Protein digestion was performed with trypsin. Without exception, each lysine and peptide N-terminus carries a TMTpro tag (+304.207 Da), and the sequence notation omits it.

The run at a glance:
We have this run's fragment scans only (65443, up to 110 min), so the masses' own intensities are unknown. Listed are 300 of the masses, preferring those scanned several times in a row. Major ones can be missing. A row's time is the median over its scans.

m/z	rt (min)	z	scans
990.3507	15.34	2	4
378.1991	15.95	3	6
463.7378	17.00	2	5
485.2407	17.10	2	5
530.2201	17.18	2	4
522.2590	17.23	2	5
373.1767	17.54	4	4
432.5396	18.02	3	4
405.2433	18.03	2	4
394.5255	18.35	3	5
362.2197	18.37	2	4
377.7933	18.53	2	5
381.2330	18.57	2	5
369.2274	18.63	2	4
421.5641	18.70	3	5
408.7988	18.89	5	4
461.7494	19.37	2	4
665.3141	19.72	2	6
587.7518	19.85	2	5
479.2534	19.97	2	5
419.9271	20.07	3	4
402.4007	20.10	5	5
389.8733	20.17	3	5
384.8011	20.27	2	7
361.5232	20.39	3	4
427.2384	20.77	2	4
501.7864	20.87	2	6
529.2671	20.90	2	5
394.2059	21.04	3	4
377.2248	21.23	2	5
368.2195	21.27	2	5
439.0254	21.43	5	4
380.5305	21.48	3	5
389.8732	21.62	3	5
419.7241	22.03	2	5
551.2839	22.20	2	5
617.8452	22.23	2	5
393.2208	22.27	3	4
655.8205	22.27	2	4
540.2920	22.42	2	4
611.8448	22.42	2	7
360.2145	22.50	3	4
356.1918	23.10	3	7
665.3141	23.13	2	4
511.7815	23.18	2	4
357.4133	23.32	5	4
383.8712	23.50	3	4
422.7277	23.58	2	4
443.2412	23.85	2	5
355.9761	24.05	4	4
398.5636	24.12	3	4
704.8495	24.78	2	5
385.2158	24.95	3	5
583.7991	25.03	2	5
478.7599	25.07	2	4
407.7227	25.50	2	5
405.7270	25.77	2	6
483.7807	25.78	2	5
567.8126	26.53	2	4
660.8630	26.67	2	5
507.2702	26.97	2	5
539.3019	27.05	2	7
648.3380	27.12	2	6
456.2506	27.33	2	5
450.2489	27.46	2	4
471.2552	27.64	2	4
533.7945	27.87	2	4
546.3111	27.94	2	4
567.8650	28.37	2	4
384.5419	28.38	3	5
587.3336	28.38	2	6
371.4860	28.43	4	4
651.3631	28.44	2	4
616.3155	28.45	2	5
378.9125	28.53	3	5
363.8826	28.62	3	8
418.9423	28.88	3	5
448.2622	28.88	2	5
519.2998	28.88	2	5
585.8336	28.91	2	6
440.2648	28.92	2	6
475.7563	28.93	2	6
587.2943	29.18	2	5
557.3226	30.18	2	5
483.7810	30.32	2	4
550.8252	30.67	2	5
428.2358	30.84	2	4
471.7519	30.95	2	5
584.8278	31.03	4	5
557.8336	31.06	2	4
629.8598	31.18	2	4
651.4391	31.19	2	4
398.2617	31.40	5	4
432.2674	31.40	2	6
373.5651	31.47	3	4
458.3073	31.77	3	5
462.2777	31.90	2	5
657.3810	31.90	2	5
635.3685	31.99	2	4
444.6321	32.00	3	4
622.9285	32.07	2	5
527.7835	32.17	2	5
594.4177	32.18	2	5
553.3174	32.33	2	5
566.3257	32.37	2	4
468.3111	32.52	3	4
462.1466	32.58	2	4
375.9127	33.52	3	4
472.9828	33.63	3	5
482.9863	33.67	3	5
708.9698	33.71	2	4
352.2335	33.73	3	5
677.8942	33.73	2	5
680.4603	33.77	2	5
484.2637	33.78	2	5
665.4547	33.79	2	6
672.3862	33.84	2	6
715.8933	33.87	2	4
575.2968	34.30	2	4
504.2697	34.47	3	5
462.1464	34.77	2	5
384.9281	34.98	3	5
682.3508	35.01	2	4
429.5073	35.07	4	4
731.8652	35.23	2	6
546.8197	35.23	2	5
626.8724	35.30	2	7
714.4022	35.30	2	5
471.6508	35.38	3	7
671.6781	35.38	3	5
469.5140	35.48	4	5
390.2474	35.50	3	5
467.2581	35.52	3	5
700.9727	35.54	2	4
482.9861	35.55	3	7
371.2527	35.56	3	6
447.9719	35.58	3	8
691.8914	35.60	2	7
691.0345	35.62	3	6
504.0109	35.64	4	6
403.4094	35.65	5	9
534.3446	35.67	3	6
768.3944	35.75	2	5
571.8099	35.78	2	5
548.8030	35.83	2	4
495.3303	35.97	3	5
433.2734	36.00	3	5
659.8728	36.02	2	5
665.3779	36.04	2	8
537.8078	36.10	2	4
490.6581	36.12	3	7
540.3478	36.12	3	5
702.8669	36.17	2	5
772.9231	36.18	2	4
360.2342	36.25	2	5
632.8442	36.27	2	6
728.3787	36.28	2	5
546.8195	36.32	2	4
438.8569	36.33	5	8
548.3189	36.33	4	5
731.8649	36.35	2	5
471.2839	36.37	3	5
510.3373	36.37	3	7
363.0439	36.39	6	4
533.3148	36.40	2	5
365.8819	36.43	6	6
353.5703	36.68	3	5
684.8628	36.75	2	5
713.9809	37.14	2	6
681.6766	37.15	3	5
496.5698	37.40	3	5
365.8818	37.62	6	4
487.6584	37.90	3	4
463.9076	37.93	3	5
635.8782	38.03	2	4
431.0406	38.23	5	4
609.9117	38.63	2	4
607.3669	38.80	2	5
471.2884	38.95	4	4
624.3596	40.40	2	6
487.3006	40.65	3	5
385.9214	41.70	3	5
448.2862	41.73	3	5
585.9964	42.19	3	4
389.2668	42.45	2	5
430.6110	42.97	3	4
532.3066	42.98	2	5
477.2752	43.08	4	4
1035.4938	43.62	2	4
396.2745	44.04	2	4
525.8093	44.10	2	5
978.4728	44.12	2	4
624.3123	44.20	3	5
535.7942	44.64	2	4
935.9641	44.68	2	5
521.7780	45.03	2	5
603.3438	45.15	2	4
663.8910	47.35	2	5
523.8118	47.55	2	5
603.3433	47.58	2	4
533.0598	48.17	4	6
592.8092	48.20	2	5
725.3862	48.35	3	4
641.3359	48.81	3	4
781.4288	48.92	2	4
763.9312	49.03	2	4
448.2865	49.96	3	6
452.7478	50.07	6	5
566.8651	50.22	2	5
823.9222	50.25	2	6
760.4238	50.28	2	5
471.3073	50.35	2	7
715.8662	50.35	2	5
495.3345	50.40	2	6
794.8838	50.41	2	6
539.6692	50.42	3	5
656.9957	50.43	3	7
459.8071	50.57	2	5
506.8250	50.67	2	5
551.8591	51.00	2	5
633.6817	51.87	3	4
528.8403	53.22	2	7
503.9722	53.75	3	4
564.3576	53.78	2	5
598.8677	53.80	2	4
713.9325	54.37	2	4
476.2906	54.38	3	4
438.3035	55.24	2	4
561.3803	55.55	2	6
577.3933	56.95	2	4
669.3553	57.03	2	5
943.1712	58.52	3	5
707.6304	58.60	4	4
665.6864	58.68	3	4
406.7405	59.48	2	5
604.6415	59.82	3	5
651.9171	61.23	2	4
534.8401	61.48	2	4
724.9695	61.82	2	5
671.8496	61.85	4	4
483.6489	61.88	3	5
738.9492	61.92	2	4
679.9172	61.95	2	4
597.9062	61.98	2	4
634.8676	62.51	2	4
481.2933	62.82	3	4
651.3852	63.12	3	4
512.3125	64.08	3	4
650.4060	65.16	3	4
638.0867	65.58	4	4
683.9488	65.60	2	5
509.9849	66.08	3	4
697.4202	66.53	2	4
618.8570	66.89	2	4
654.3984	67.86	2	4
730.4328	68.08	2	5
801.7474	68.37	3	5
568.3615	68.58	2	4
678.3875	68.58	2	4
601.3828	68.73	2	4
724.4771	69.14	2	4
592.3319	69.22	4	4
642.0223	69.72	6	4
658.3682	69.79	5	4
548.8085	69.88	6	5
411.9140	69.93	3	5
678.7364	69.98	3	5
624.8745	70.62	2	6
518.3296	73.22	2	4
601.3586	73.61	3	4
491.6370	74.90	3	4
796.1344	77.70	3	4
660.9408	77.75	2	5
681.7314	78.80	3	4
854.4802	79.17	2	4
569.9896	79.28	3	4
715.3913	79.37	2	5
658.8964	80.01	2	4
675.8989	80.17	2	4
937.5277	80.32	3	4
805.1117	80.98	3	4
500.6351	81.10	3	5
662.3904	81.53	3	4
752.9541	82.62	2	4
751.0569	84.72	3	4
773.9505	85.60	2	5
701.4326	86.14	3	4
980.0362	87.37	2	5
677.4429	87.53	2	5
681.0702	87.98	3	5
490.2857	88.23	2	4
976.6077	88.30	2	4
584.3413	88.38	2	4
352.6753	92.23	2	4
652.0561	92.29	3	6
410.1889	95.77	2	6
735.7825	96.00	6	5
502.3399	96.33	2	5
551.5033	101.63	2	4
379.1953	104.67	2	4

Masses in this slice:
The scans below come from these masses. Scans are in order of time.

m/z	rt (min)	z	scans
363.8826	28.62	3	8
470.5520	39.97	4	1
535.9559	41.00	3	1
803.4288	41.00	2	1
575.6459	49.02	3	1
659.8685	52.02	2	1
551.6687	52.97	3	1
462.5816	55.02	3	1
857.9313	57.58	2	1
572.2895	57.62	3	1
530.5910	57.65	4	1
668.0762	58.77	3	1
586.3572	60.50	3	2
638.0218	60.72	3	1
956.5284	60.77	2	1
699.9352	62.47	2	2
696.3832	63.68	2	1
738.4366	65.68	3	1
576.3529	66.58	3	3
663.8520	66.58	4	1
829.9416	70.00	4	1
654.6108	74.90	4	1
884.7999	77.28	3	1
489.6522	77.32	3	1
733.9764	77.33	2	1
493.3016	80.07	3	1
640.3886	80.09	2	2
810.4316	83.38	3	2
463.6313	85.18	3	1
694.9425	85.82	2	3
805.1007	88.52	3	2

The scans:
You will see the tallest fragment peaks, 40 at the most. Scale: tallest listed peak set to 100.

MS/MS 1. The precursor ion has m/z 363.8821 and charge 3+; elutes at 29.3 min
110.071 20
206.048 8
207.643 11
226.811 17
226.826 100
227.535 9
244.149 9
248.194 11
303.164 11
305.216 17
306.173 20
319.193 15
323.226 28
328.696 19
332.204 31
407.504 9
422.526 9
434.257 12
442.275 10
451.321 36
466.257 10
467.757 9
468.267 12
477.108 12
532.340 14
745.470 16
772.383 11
What each peak is: no assignments
Top candidate: unknown

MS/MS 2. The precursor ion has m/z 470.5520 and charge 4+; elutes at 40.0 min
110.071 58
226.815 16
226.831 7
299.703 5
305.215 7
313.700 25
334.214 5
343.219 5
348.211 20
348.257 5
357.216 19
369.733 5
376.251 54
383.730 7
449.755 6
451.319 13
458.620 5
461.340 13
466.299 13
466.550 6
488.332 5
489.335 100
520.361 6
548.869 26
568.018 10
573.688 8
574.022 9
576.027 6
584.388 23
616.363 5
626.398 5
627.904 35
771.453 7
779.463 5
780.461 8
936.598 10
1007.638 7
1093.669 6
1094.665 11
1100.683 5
What each peak is: no assignments
Top candidate: unassigned

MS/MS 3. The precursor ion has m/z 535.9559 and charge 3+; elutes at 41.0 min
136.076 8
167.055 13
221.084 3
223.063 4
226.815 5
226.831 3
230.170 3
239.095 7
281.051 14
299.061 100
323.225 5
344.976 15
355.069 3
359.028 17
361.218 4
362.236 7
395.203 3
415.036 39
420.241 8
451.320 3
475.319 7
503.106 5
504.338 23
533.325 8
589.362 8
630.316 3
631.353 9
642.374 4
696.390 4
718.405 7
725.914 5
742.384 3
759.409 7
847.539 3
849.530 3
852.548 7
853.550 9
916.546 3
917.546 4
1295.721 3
What each peak is:
361.218 → y3
631.353 → y6
759.409 → y7
362.236 → b1
475.319 → b2
589.362 → b3
718.405 → b4
742.384 → y7-17
Top candidate: GLNEEQGNVVSR (90%)

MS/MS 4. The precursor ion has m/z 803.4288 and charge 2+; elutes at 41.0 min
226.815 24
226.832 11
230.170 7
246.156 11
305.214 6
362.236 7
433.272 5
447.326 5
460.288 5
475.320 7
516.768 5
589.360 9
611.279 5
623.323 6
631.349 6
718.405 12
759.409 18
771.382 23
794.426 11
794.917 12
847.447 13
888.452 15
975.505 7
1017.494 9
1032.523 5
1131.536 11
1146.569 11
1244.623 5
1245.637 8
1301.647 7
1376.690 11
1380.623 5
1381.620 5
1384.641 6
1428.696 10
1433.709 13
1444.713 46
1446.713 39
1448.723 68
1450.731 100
Same neutral mass as scan 3, at another charge and at about the same time. Shared peaks include that scan's b1, b2, b3, b4, y6 and y7.
What each peak is:
460.288 → y4
631.349 → y6
759.409 → y7
888.452 → y8
1017.494 → y9
1131.536 → y10
1244.623 → y11
362.236 → b1
475.320 → b2
589.360 → b3
718.405 → b4
847.447 → b5
975.505 → b6
1032.523 → b7
1146.569 → b8
1245.637 → b9
447.326 → a2
794.426 → precursor-18^2
794.917 → precursor-17^2
305.214 → tag ion
Top candidate: GLNEEQGNVVSR (99%)

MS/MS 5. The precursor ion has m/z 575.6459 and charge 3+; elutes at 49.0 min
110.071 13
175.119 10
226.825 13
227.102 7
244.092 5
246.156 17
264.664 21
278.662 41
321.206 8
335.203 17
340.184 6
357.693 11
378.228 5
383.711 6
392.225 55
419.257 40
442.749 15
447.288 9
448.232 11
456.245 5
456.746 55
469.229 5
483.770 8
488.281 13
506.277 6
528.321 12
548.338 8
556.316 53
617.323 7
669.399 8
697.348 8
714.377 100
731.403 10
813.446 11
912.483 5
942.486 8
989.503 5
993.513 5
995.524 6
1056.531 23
What each peak is:
175.119 → y1
246.156 → y2
488.281 → y4
617.323 → y5
714.377 → y6
357.693 → y6^2
813.446 → y7
942.486 → y8
1056.531 → y9
419.257 → b1
556.316 → b2
278.662 → b2^2
669.399 → b3
335.203 → b3^2
392.225 → b4^2
912.483 → b5
456.746 → b5^2
506.277 → b6^2
697.348 → y6-17
383.711 → b4-17^2
448.232 → b5-17^2
528.321 → a2
227.102 → int(PE)
244.092 → int(NE)
340.184 → int(PEI)
456.245 → int(LNEV)
469.229 → int(PEIE)
110.071 → imm. H
Top candidate: NHLNEVPEIEAR (99%)

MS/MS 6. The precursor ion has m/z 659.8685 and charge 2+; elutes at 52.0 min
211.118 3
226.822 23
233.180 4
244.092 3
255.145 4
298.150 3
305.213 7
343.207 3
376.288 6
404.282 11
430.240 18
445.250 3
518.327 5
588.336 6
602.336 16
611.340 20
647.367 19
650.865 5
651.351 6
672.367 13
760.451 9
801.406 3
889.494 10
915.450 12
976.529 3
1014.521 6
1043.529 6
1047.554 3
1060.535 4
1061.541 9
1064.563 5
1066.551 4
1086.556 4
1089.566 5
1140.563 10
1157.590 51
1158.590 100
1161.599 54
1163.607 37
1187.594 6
What each peak is:
343.207 → y3
430.240 → y4
672.367 → y6
801.406 → y7
915.450 → y8
404.282 → b1
518.327 → b2
647.367 → b3
760.451 → b4
889.494 → b5
976.529 → b6
1047.554 → b7
602.336 → b8^2
255.145 → y2-17
376.288 → a1
650.865 → precursor-18^2
651.351 → precursor-17^2
305.213 → tag ion
Top candidate: VNELESARP (99%)

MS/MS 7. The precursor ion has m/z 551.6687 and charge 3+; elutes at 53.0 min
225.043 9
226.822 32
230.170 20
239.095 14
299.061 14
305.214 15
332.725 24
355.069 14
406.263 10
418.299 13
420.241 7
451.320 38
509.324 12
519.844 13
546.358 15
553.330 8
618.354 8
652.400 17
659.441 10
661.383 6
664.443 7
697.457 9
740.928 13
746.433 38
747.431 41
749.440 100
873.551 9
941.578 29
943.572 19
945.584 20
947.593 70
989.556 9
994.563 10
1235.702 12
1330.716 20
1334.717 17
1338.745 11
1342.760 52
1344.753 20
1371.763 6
What each peak is:
664.443 → y3
332.725 → y3^2
994.563 → y7
1235.702 → y10
618.354 → y10^2
418.299 → b1
546.358 → b3
659.441 → b4
989.556 → b8
305.214 → tag ion
Top candidate: LGALSAGDKGR (90%)

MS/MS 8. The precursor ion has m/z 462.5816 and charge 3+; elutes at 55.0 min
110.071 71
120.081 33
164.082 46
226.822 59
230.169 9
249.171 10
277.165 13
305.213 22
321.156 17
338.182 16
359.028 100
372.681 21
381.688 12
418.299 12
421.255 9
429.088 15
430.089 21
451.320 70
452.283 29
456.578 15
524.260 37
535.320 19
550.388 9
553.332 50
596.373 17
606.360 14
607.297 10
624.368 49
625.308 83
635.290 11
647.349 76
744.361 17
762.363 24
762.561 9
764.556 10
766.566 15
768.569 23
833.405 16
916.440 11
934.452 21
What each peak is:
338.182 → y2
524.260 → y3
625.308 → y4
762.363 → y5
381.688 → y5^2
833.405 → y6
934.452 → y7
452.283 → b1
553.332 → b2
624.368 → b3
321.156 → y2-17
607.297 → y4-18
744.361 → y5-18
372.681 → y5-18^2
916.440 → y7-18
535.320 → b2-18
606.360 → b3-18
596.373 → a3
456.578 → precursor-18^3
110.071 → imm. H
120.081 → imm. F
305.213 → tag ion
Top candidate: FTAHTWYR (99%)

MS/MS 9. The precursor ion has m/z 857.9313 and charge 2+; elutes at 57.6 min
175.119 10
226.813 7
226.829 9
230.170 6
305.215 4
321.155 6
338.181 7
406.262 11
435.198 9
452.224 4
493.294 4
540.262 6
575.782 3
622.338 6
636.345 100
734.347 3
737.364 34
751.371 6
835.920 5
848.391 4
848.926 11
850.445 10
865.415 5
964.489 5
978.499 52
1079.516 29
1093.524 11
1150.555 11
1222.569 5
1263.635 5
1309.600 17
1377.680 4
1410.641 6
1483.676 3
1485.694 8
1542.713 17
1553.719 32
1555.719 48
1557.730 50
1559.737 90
What each peak is:
175.119 → y1
338.181 → y2
452.224 → y3
636.345 → y5
751.371 → y6
865.415 → y7
978.499 → y8
1093.524 → y9
1222.569 → y10
1309.600 → y11
406.262 → b1
493.294 → b2
622.338 → b3
737.364 → b4
850.445 → b5
964.489 → b6
1079.516 → b7
1150.555 → b8
1263.635 → b9
1377.680 → b10
321.155 → y2-17
435.198 → y3-17
734.347 → y6-17
848.391 → y7-17
848.926 → precursor-18^2
305.215 → tag ion
Top candidate: TSEDINDALNYR (99%)

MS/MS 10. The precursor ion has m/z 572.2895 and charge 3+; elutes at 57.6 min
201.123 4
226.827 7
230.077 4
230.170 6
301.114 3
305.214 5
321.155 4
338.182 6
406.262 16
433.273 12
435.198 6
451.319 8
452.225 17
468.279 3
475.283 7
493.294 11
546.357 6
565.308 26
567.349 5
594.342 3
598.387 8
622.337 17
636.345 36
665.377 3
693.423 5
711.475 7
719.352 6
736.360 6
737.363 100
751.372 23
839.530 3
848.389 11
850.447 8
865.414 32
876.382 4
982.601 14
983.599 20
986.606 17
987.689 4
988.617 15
The same neutral mass as scan 9, at another charge and at about the same time. The peaks in common include scan 9's b3, b4, b5, y2, y3, y5, y6 and y7.
What each peak is:
338.182 → y2
452.225 → y3
565.308 → y4
636.345 → y5
751.372 → y6
865.414 → y7
406.262 → b1
493.294 → b2
622.337 → b3
737.363 → b4
850.447 → b5
321.155 → y2-17
435.198 → y3-17
848.389 → y7-17
475.283 → b2-18
719.352 → b4-18
594.342 → a3
230.077 → int(ND)
301.114 → int(NDA)
305.214 → tag ion
Top candidate: TSEDINDALNYR (99%)

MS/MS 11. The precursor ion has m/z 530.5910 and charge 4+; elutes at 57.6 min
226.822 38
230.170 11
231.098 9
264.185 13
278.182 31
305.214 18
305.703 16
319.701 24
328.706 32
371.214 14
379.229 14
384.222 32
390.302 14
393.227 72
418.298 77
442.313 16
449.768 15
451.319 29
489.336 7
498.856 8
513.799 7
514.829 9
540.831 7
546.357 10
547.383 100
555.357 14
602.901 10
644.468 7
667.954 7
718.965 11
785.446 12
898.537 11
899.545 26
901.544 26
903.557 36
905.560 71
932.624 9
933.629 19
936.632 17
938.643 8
What each peak is:
451.319 → y1
442.313 → y2^2
498.856 → y3^2
547.383 → y4^2
667.954 → y6^2
418.298 → b1
555.357 → b2
278.182 → b2^2
328.706 → b3^2
785.446 → b4
393.227 → b4^2
898.537 → b5
449.768 → b5^2
513.799 → b6^2
602.901 → y5-17^2
319.701 → b3-18^2
384.222 → b4-18^2
390.302 → a1
231.098 → int(TE)
305.214 → tag ion
Top candidate: LHTELQPLKK (99%)

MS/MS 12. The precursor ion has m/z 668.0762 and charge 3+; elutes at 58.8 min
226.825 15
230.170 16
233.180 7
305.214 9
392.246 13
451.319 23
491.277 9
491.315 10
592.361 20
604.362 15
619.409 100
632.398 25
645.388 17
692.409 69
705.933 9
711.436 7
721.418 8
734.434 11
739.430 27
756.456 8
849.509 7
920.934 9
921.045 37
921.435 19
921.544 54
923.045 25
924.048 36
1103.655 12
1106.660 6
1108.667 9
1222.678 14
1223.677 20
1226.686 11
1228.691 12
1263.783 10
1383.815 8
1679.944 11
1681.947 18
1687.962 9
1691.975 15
What each peak is:
451.319 → y1
619.409 → y3
734.434 → y4
1263.783 → y6
632.398 → y6^2
705.933 → y7^2
756.456 → y8^2
392.246 → b1
491.315 → b2
592.361 → b3
739.430 → b4
1383.815 → b7
692.409 → b7^2
721.418 → b4-18
711.436 → a4
645.388 → int(PKD)
305.214 → tag ion
Top candidate: SVTFPKDPAK (99%)

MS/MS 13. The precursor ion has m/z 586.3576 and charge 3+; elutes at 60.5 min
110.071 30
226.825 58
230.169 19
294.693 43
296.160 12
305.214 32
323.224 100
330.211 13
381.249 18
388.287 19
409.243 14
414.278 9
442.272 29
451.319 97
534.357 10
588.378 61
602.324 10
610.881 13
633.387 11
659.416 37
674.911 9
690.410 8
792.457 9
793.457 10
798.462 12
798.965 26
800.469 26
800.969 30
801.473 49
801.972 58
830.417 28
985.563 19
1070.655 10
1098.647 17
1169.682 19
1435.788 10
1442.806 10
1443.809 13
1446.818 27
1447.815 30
What each peak is: no assignments
Top candidate: unidentified

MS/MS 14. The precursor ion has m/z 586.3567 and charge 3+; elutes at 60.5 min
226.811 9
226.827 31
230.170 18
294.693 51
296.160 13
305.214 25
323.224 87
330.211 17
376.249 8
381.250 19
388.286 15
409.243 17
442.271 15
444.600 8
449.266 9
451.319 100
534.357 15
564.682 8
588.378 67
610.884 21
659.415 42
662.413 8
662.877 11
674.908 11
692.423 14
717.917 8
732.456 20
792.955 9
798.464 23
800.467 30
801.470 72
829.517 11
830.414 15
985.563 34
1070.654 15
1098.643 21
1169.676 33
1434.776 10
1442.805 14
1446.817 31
What each peak is:
451.319 → y1
588.378 → y2
294.693 → y2^2
659.415 → y3
330.211 → y3^2
829.517 → y5
985.563 → b7
1098.643 → b8
1169.676 → b9
1070.654 → a8
305.214 → tag ion
Top candidate: ELALQS[-18.0106]GLAHK (75%) / E[-18.0106]LALQSGLAHK (10%)
Positional isomers that this scan does not fully resolve.

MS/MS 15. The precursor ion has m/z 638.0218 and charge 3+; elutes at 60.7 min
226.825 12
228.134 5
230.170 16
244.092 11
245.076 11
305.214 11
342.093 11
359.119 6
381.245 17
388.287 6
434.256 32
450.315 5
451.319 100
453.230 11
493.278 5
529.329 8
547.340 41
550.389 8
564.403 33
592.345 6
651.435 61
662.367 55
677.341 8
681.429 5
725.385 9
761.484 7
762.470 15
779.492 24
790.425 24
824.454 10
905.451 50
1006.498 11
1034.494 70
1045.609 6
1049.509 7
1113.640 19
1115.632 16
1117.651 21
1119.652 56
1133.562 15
What each peak is:
451.319 → y1
564.403 → y2
651.435 → y3
779.492 → y4
434.256 → b1
547.340 → b2
662.367 → b3
790.425 → b4
905.451 → b5
1034.494 → b6
1133.562 → b7
761.484 → y4-18
762.470 → y4-17
381.245 → y4-18^2
529.329 → b2-18
1006.498 → a6
228.134 → int(VQ)
244.092 → int(DQ)
245.076 → int(DE)
359.119 → int(DQD)
305.214 → tag ion
Top candidate: ELDQDEVQSLK (99%)

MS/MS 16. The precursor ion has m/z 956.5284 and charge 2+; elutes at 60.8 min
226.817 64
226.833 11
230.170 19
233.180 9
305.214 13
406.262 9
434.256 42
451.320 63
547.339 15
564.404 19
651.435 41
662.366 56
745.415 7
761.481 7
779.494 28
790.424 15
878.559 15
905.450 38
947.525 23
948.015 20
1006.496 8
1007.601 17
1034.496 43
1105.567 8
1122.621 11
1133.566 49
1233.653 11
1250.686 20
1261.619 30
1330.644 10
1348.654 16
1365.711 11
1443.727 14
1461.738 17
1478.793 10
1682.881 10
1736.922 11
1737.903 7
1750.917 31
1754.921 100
The same neutral mass as scan 15, in a different charge state and at about the same time. The peaks in common include that scan's b4, b5, b6, b7, y1, y2, y3 and y4.
What each peak is:
451.320 → y1
564.404 → y2
651.435 → y3
779.494 → y4
878.559 → y5
1007.601 → y6
1122.621 → y7
1250.686 → y8
1365.711 → y9
1478.793 → y10
434.256 → b1
547.339 → b2
662.366 → b3
790.424 → b4
905.450 → b5
1034.496 → b6
1133.566 → b7
1261.619 → b8
1348.654 → b9
1461.738 → b10
761.481 → y4-18
1233.653 → y8-17
1330.644 → b9-18
1443.727 → b10-18
406.262 → a1
1006.496 → a6
1105.567 → a7
947.525 → precursor-18^2
948.015 → precursor-17^2
305.214 → tag ion
Top candidate: ELDQDEVQSLK (99%)

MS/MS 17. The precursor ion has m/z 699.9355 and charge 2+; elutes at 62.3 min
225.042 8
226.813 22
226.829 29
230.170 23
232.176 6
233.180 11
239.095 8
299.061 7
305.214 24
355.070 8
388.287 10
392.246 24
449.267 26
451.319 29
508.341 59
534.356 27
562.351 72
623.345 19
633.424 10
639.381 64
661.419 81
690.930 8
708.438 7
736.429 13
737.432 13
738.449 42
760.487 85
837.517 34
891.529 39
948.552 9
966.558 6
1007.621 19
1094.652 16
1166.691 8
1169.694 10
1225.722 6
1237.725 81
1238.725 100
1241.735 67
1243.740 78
What each peak is:
451.319 → y1
508.341 → y2
639.381 → y3
738.449 → y4
837.517 → y5
1007.621 → y7
392.246 → b1
449.267 → b2
562.351 → b3
661.419 → b4
760.487 → b5
891.529 → b6
948.552 → b7
534.356 → a3
633.424 → a4
690.930 → precursor-18^2
305.214 → tag ion
Top candidate: SGIVVMGK (99%)

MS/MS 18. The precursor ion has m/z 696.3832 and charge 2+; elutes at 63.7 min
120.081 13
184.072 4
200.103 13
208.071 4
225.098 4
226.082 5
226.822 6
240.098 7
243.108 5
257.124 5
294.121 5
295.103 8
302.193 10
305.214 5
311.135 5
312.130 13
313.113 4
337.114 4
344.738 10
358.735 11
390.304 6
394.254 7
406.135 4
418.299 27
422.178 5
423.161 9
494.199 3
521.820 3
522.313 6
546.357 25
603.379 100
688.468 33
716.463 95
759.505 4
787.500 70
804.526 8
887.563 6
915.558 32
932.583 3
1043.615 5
What each peak is: no assignments
Top candidate: unassigned

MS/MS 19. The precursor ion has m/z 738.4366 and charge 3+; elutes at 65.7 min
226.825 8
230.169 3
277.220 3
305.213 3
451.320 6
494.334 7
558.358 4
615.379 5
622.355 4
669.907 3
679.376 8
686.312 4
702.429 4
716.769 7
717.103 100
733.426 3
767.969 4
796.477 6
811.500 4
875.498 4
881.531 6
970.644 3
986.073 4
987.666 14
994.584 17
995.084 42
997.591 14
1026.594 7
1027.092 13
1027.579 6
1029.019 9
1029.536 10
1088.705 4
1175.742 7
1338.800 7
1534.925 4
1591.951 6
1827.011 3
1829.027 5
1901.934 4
What each peak is:
987.666 → y6
494.334 → y6^2
1088.705 → y7
1175.742 → y8
1338.800 → y9
669.907 → y9^2
1534.925 → y11
767.969 → y11^2
1591.951 → y12
796.477 → y12^2
881.531 → y14^2
622.355 → b3
679.376 → b4
875.498 → b6
970.644 → y6-17
558.358 → b3-64
615.379 → b4-64
811.500 → b6-64
717.103 → precursor-64^3
305.213 → tag ion
Top candidate: M[+15.9949]GLGPVYSTPVALKR (99%)

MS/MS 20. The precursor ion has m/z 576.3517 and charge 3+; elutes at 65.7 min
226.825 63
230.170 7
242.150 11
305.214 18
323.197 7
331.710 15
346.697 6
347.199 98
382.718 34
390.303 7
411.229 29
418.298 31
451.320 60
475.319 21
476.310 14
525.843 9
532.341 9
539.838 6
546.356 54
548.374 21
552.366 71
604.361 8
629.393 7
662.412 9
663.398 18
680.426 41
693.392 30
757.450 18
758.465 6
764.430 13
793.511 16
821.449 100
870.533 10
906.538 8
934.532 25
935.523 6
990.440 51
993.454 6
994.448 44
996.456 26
What each peak is:
451.320 → y1
552.366 → y2
680.426 → y3
793.511 → y4
418.298 → b1
475.319 → b2
546.356 → b3
693.392 → b4
764.430 → b5
821.449 → b6
934.532 → b7
662.412 → y3-18
663.398 → y3-17
331.710 → y3-18^2
629.393 → b4-64
757.450 → b6-64
870.533 → b7-64
390.303 → a1
906.538 → a7
242.150 → int(LQ)
305.214 → tag ion
Top candidate: IGAM[+15.9949]AGILQTK (99%)

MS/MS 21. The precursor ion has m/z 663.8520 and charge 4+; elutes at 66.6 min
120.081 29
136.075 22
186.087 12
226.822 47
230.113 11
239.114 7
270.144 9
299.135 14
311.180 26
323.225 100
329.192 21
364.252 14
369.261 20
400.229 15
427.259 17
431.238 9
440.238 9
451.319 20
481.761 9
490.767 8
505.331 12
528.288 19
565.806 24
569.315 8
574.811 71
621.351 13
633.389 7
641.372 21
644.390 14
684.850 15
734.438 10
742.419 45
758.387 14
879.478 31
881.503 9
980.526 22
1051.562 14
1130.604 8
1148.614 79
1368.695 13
What each peak is:
329.192 → y3
400.229 → y4
528.288 → y5
641.372 → y6
742.419 → y7
879.478 → y8
440.238 → y8^2
980.526 → y9
490.767 → y9^2
1051.562 → y10
1148.614 → y11
574.811 → y11^2
1368.695 → y13
684.850 → y13^2
758.387 → y14^2
621.351 → b3
734.438 → b4
881.503 → b5
311.180 → y3-18
431.238 → y8-18^2
481.761 → y9-18^2
1130.604 → y11-18
565.806 → y11-18^2
186.087 → int(AN)
239.114 → int(TH)
270.144 → int(PAT)
120.081 → imm. F
136.075 → imm. Y
Top candidate: TQSLFANAFGYPATHTIQAPGR (99%)

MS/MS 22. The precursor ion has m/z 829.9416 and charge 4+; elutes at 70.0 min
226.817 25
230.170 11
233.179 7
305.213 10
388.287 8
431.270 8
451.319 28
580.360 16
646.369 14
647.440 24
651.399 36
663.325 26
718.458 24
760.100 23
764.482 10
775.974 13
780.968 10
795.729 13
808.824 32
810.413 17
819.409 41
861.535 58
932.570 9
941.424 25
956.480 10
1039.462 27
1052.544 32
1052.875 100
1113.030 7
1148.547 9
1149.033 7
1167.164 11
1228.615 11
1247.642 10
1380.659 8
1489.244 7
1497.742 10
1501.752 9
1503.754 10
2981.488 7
What each peak is:
451.319 → y1
580.360 → y2
651.399 → y3
764.482 → y4
861.535 → y5
431.270 → y5^2
932.570 → y6
718.458 → y8^2
775.974 → y9^2
646.369 → y12^3
760.100 → y15^3
663.325 → b3
1039.462 → b7
1380.659 → b10
941.424 → b14^2
795.729 → b16^3
1228.615 → b17^2
819.409 → b17^3
305.213 → tag ion
Top candidate: NEDGGFDLLDRDDDKAAPIAEK (99%)

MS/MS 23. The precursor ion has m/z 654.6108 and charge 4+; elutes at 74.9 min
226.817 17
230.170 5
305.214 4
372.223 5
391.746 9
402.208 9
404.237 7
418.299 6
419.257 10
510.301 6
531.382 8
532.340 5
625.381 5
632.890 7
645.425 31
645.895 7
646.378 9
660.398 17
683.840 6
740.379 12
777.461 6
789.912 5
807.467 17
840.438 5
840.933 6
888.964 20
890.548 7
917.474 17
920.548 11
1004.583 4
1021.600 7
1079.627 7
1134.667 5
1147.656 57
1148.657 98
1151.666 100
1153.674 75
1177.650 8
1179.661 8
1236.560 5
What each peak is:
402.208 → y6^2
683.840 → y11^2
740.379 → y12^2
789.912 → y13^2
840.438 → y14^2
888.964 → y15^2
917.474 → y16^2
418.299 → b1
531.382 → b2
645.425 → b3
391.746 → b4^2
625.381 → b9^2
1236.560 → y10-17
510.301 → b7-18^2
305.214 → tag ion
840.933 → y14^2 M+1
Top candidate: LLNHGPTVLITSFDEQSQRR (99%)
Further peaks fit a co-eluting peptide: NIQFITLR, 2+, precursor 654.90. Ions: b2 532.340, b3 660.398, y6 777.461, b4 807.467, y7 890.548, b5 920.548, b6 1021.600

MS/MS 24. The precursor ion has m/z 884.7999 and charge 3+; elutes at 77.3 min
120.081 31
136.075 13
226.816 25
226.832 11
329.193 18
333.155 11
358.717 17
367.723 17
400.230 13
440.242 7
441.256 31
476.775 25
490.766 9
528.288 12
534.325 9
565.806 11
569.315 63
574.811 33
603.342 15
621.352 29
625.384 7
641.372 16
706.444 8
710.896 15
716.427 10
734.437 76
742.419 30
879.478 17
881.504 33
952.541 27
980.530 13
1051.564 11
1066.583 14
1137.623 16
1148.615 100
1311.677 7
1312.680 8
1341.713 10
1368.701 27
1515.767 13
Same neutral mass as scan 21, at another charge, but 11 min later. Shared peaks include scan 21's y8, y8^2, y9, y9^2, y10, y11, y11^2 and y13.
What each peak is:
329.193 → y3
400.230 → y4
528.288 → y5
641.372 → y6
742.419 → y7
879.478 → y8
440.242 → y8^2
980.530 → y9
490.766 → y9^2
1051.564 → y10
1148.615 → y11
574.811 → y11^2
1311.677 → y12
1368.701 → y13
1515.767 → y14
534.325 → b2
621.352 → b3
734.437 → b4
881.504 → b5
952.541 → b6
1066.583 → b7
1137.623 → b8
1341.713 → b10
565.806 → y11-18^2
603.342 → b3-18
716.427 → b4-18
706.444 → a4
333.155 → int(FAN)
120.081 → imm. F
136.075 → imm. Y
1312.680 → y12 M+1
Top candidate: TQSLFANAFGYPATHTIQAPGR (99%)

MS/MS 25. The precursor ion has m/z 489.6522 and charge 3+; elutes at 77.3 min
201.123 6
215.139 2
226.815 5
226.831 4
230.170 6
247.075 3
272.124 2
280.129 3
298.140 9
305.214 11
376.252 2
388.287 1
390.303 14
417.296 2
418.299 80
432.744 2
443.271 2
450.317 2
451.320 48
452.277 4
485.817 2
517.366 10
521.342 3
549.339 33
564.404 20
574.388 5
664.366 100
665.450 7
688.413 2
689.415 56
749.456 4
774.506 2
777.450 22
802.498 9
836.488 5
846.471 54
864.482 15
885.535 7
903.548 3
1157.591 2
What each peak is:
451.320 → y1
564.404 → y2
665.450 → y3
418.299 → b1
517.366 → b2
574.388 → b3
689.415 → b4
802.498 → b5
903.548 → b6
885.535 → b6-18
390.303 → a1
774.506 → a5
215.139 → int(LT)
272.124 → int(VGD)
305.214 → tag ion
Top candidate: IVGDLTLK (90%) / LVGDLTLK (5%)
The I/L forms fit the peaks equally well.

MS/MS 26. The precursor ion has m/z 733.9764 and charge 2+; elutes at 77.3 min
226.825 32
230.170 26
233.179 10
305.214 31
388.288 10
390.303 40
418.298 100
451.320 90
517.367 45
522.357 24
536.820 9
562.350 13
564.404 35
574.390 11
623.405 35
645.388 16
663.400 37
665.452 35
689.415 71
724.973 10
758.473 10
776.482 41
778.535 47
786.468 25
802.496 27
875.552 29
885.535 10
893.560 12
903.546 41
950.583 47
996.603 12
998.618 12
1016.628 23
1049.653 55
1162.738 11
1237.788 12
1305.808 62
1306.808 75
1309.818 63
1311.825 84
The same neutral mass as scan 25, at another charge and at about the same time. Recurring here: that scan's b2, b3, b4, b5, b6, y1, y2 and y3.
What each peak is:
451.320 → y1
564.404 → y2
665.452 → y3
778.535 → y4
893.560 → y5
950.583 → y6
1049.653 → y7
418.298 → b1
517.367 → b2
574.390 → b3
689.415 → b4
802.496 → b5
903.546 → b6
1016.628 → b7
875.552 → y5-18
885.535 → b6-18
998.618 → b7-18
390.303 → a1
724.973 → precursor-18^2
305.214 → tag ion
Top candidate: IVGDLTLK (90%) / LVGDLTLK (5%)
The I/L forms fit the peaks equally well.
Further peaks fit a co-eluting peptide: SGLTIVNTNPLYTAK, 3+, precursor 734.10. Ions: y2 522.357, b3 562.350, y3 623.405, b4 663.400, b5 776.482, y4 786.468, y6 996.603

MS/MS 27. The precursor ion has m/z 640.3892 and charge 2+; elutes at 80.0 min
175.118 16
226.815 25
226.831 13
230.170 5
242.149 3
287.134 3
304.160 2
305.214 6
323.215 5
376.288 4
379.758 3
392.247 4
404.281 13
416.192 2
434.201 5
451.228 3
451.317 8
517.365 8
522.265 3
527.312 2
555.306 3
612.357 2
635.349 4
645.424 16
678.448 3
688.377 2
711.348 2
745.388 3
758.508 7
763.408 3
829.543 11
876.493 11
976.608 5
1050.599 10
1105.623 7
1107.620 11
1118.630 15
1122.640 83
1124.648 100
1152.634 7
What each peak is:
175.118 → y1
304.160 → y2
451.228 → y3
522.265 → y4
635.349 → y5
763.408 → y6
876.493 → y7
404.281 → b1
517.365 → b2
645.424 → b3
758.508 → b4
829.543 → b5
976.608 → b6
287.134 → y2-17
434.201 → y3-17
376.288 → a1
305.214 → tag ion
Top candidate: VLQLAFER (99%)

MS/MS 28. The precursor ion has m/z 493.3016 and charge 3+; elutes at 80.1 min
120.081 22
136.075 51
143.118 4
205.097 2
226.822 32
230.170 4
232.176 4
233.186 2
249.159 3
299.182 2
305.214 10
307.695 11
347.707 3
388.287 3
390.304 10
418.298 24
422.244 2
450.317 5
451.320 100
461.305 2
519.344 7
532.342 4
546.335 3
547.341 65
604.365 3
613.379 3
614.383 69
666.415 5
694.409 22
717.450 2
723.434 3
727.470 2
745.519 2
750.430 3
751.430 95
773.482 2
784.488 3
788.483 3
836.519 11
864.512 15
What each peak is:
451.320 → y1
614.383 → y2
307.695 → y2^2
727.470 → y3
784.488 → y4
418.298 → b1
547.341 → b2
694.409 → b3
751.430 → b4
864.512 → b5
299.182 → y2-17^2
390.304 → a1
519.344 → a2
666.415 → a3
723.434 → a4
836.519 → a5
205.097 → int(FG)
120.081 → imm. F
136.075 → imm. Y
305.214 → tag ion
Top candidate: LEFGLYK (99%)

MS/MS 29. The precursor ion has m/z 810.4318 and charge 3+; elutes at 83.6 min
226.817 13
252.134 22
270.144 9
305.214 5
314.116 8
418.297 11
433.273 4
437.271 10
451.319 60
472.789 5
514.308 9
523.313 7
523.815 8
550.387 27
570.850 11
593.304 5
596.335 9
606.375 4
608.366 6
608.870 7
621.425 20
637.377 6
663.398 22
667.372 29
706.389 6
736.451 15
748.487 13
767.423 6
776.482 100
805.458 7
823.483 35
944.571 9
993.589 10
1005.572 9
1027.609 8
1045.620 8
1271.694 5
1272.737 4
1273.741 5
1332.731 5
What each peak is:
593.304 → y5
706.389 → y6
805.458 → y7
1005.572 → y9
1332.731 → y12
433.273 → b1
596.335 → b2
667.372 → b3
305.214 → tag ion
Top candidate: QYAPM[+15.9949]SVAQQSLVLFAAER (90%)
Further peaks fit a co-eluting peptide: ITSGLPATLGGYGISDAVK, 3+, precursor 810.14. Ions: y1 451.319, y2 550.387, b3 606.375, y3 621.425, b4 663.398, y4 736.451, b5 776.482, y5 823.483, b7 944.571, y7 993.589, b8 1045.620

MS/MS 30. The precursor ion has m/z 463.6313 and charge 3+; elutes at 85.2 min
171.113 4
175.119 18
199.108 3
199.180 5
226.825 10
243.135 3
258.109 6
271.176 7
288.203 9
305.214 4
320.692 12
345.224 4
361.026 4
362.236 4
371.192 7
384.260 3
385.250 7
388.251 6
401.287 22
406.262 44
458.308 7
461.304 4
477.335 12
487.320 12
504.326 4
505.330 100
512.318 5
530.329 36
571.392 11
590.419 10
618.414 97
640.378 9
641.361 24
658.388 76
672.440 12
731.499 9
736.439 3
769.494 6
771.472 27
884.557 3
What each peak is:
175.119 → y1
288.203 → y2
401.287 → y3
530.329 → y4
658.388 → y5
771.472 → y6
884.557 → y7
406.262 → b1
505.330 → b2
618.414 → b3
731.499 → b4
271.176 → y2-17
384.260 → y3-17
512.318 → y4-18
640.378 → y5-18
641.361 → y5-17
320.692 → y5-18^2
487.320 → b2-18
477.335 → a2
590.419 → a3
243.135 → int(EL)
258.109 → int(QE)
371.192 → int(IQE)
305.214 → tag ion
Top candidate: TVLIQELIR (99%)

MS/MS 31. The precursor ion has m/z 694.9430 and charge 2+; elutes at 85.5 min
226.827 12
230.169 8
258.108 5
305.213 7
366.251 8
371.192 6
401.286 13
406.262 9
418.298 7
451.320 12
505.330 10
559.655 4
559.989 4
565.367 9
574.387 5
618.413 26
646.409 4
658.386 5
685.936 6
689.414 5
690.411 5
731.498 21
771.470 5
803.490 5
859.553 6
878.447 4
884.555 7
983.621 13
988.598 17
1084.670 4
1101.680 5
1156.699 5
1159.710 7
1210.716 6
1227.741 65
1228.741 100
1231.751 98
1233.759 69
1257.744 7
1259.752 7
Same neutral mass as scan 30, in a different charge state and at about the same time. Recurring here: scan 30's b1, b2, b3, b4, y3, y5, y6 and y7.
What each peak is:
401.286 → y3
658.386 → y5
771.470 → y6
884.555 → y7
983.621 → y8
406.262 → b1
505.330 → b2
618.413 → b3
731.498 → b4
859.553 → b5
988.598 → b6
1101.680 → b7
685.936 → precursor-18^2
371.192 → int(IQE)
305.213 → tag ion
Top candidate: TVLIQELIR (99%)

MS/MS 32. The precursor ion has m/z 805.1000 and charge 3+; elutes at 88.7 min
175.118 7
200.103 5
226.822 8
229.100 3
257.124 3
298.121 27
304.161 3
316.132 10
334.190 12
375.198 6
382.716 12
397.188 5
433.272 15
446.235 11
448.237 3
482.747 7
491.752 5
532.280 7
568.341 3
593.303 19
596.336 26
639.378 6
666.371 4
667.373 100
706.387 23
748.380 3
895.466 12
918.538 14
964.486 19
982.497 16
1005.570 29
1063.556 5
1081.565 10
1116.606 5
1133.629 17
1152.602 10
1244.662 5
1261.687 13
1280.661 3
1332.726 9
Relative to scan 29, this peptide measures about 16.00 Da lighter. Shared peaks include that scan's b1, b2, b3, y5, y6, y9 and y12.
What each peak is:
175.118 → y1
304.161 → y2
375.198 → y3
446.235 → y4
593.303 → y5
706.387 → y6
918.538 → y8
1005.570 → y9
1133.629 → y10
1261.687 → y11
1332.726 → y12
433.272 → b1
596.336 → b2
667.373 → b3
895.466 → b5
982.497 → b6
1081.565 → b7
1152.602 → b8
1280.661 → b9
1116.606 → y10-17
1244.662 → y11-17
964.486 → b6-18
1063.556 → b7-18
568.341 → a2
639.378 → a3
200.103 → int(AQ)
229.100 → int(PM)
257.124 → int(QQ)
298.121 → int(PMS-18)
316.132 → int(PMS)
Top candidate: QYAPMSVAQQSLVLFAAER (99%)

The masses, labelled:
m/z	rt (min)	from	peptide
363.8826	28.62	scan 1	unknown
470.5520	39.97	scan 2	unknown
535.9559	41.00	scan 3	GLNEEQGNVVSR
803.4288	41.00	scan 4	GLNEEQGNVVSR
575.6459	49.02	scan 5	NHLNEVPEIEAR
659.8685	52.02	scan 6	VNELESARP
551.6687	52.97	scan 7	LGALSAGDKGR
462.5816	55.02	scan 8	FTAHTWYR
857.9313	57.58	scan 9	TSEDINDALNYR
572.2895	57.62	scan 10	TSEDINDALNYR
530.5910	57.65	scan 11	LHTELQPLKK
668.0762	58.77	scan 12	SVTFPKDPAK
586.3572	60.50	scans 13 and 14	ELALQS[-18.0106]GLAHK (site uncertain)
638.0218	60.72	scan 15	ELDQDEVQSLK
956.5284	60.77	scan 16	ELDQDEVQSLK
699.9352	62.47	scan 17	SGIVVMGK
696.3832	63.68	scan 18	unknown
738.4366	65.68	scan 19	M[+15.9949]GLGPVYSTPVALKR
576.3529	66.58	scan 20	IGAM[+15.9949]AGILQTK
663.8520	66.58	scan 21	TQSLFANAFGYPATHTIQAPGR
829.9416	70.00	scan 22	NEDGGFDLLDRDDDKAAPIAEK
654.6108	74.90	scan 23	LLNHGPTVLITSFDEQSQRR
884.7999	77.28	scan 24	TQSLFANAFGYPATHTIQAPGR
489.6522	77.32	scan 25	IVGDLTLK
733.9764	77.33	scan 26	IVGDLTLK
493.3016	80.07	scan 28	LEFGLYK
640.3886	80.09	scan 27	VLQLAFER
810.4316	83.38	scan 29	QYAPM[+15.9949]SVAQQSLVLFAAER
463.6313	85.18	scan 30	TVLIQELIR
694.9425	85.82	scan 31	TVLIQELIR
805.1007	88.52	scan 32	QYAPMSVAQQSLVLFAAER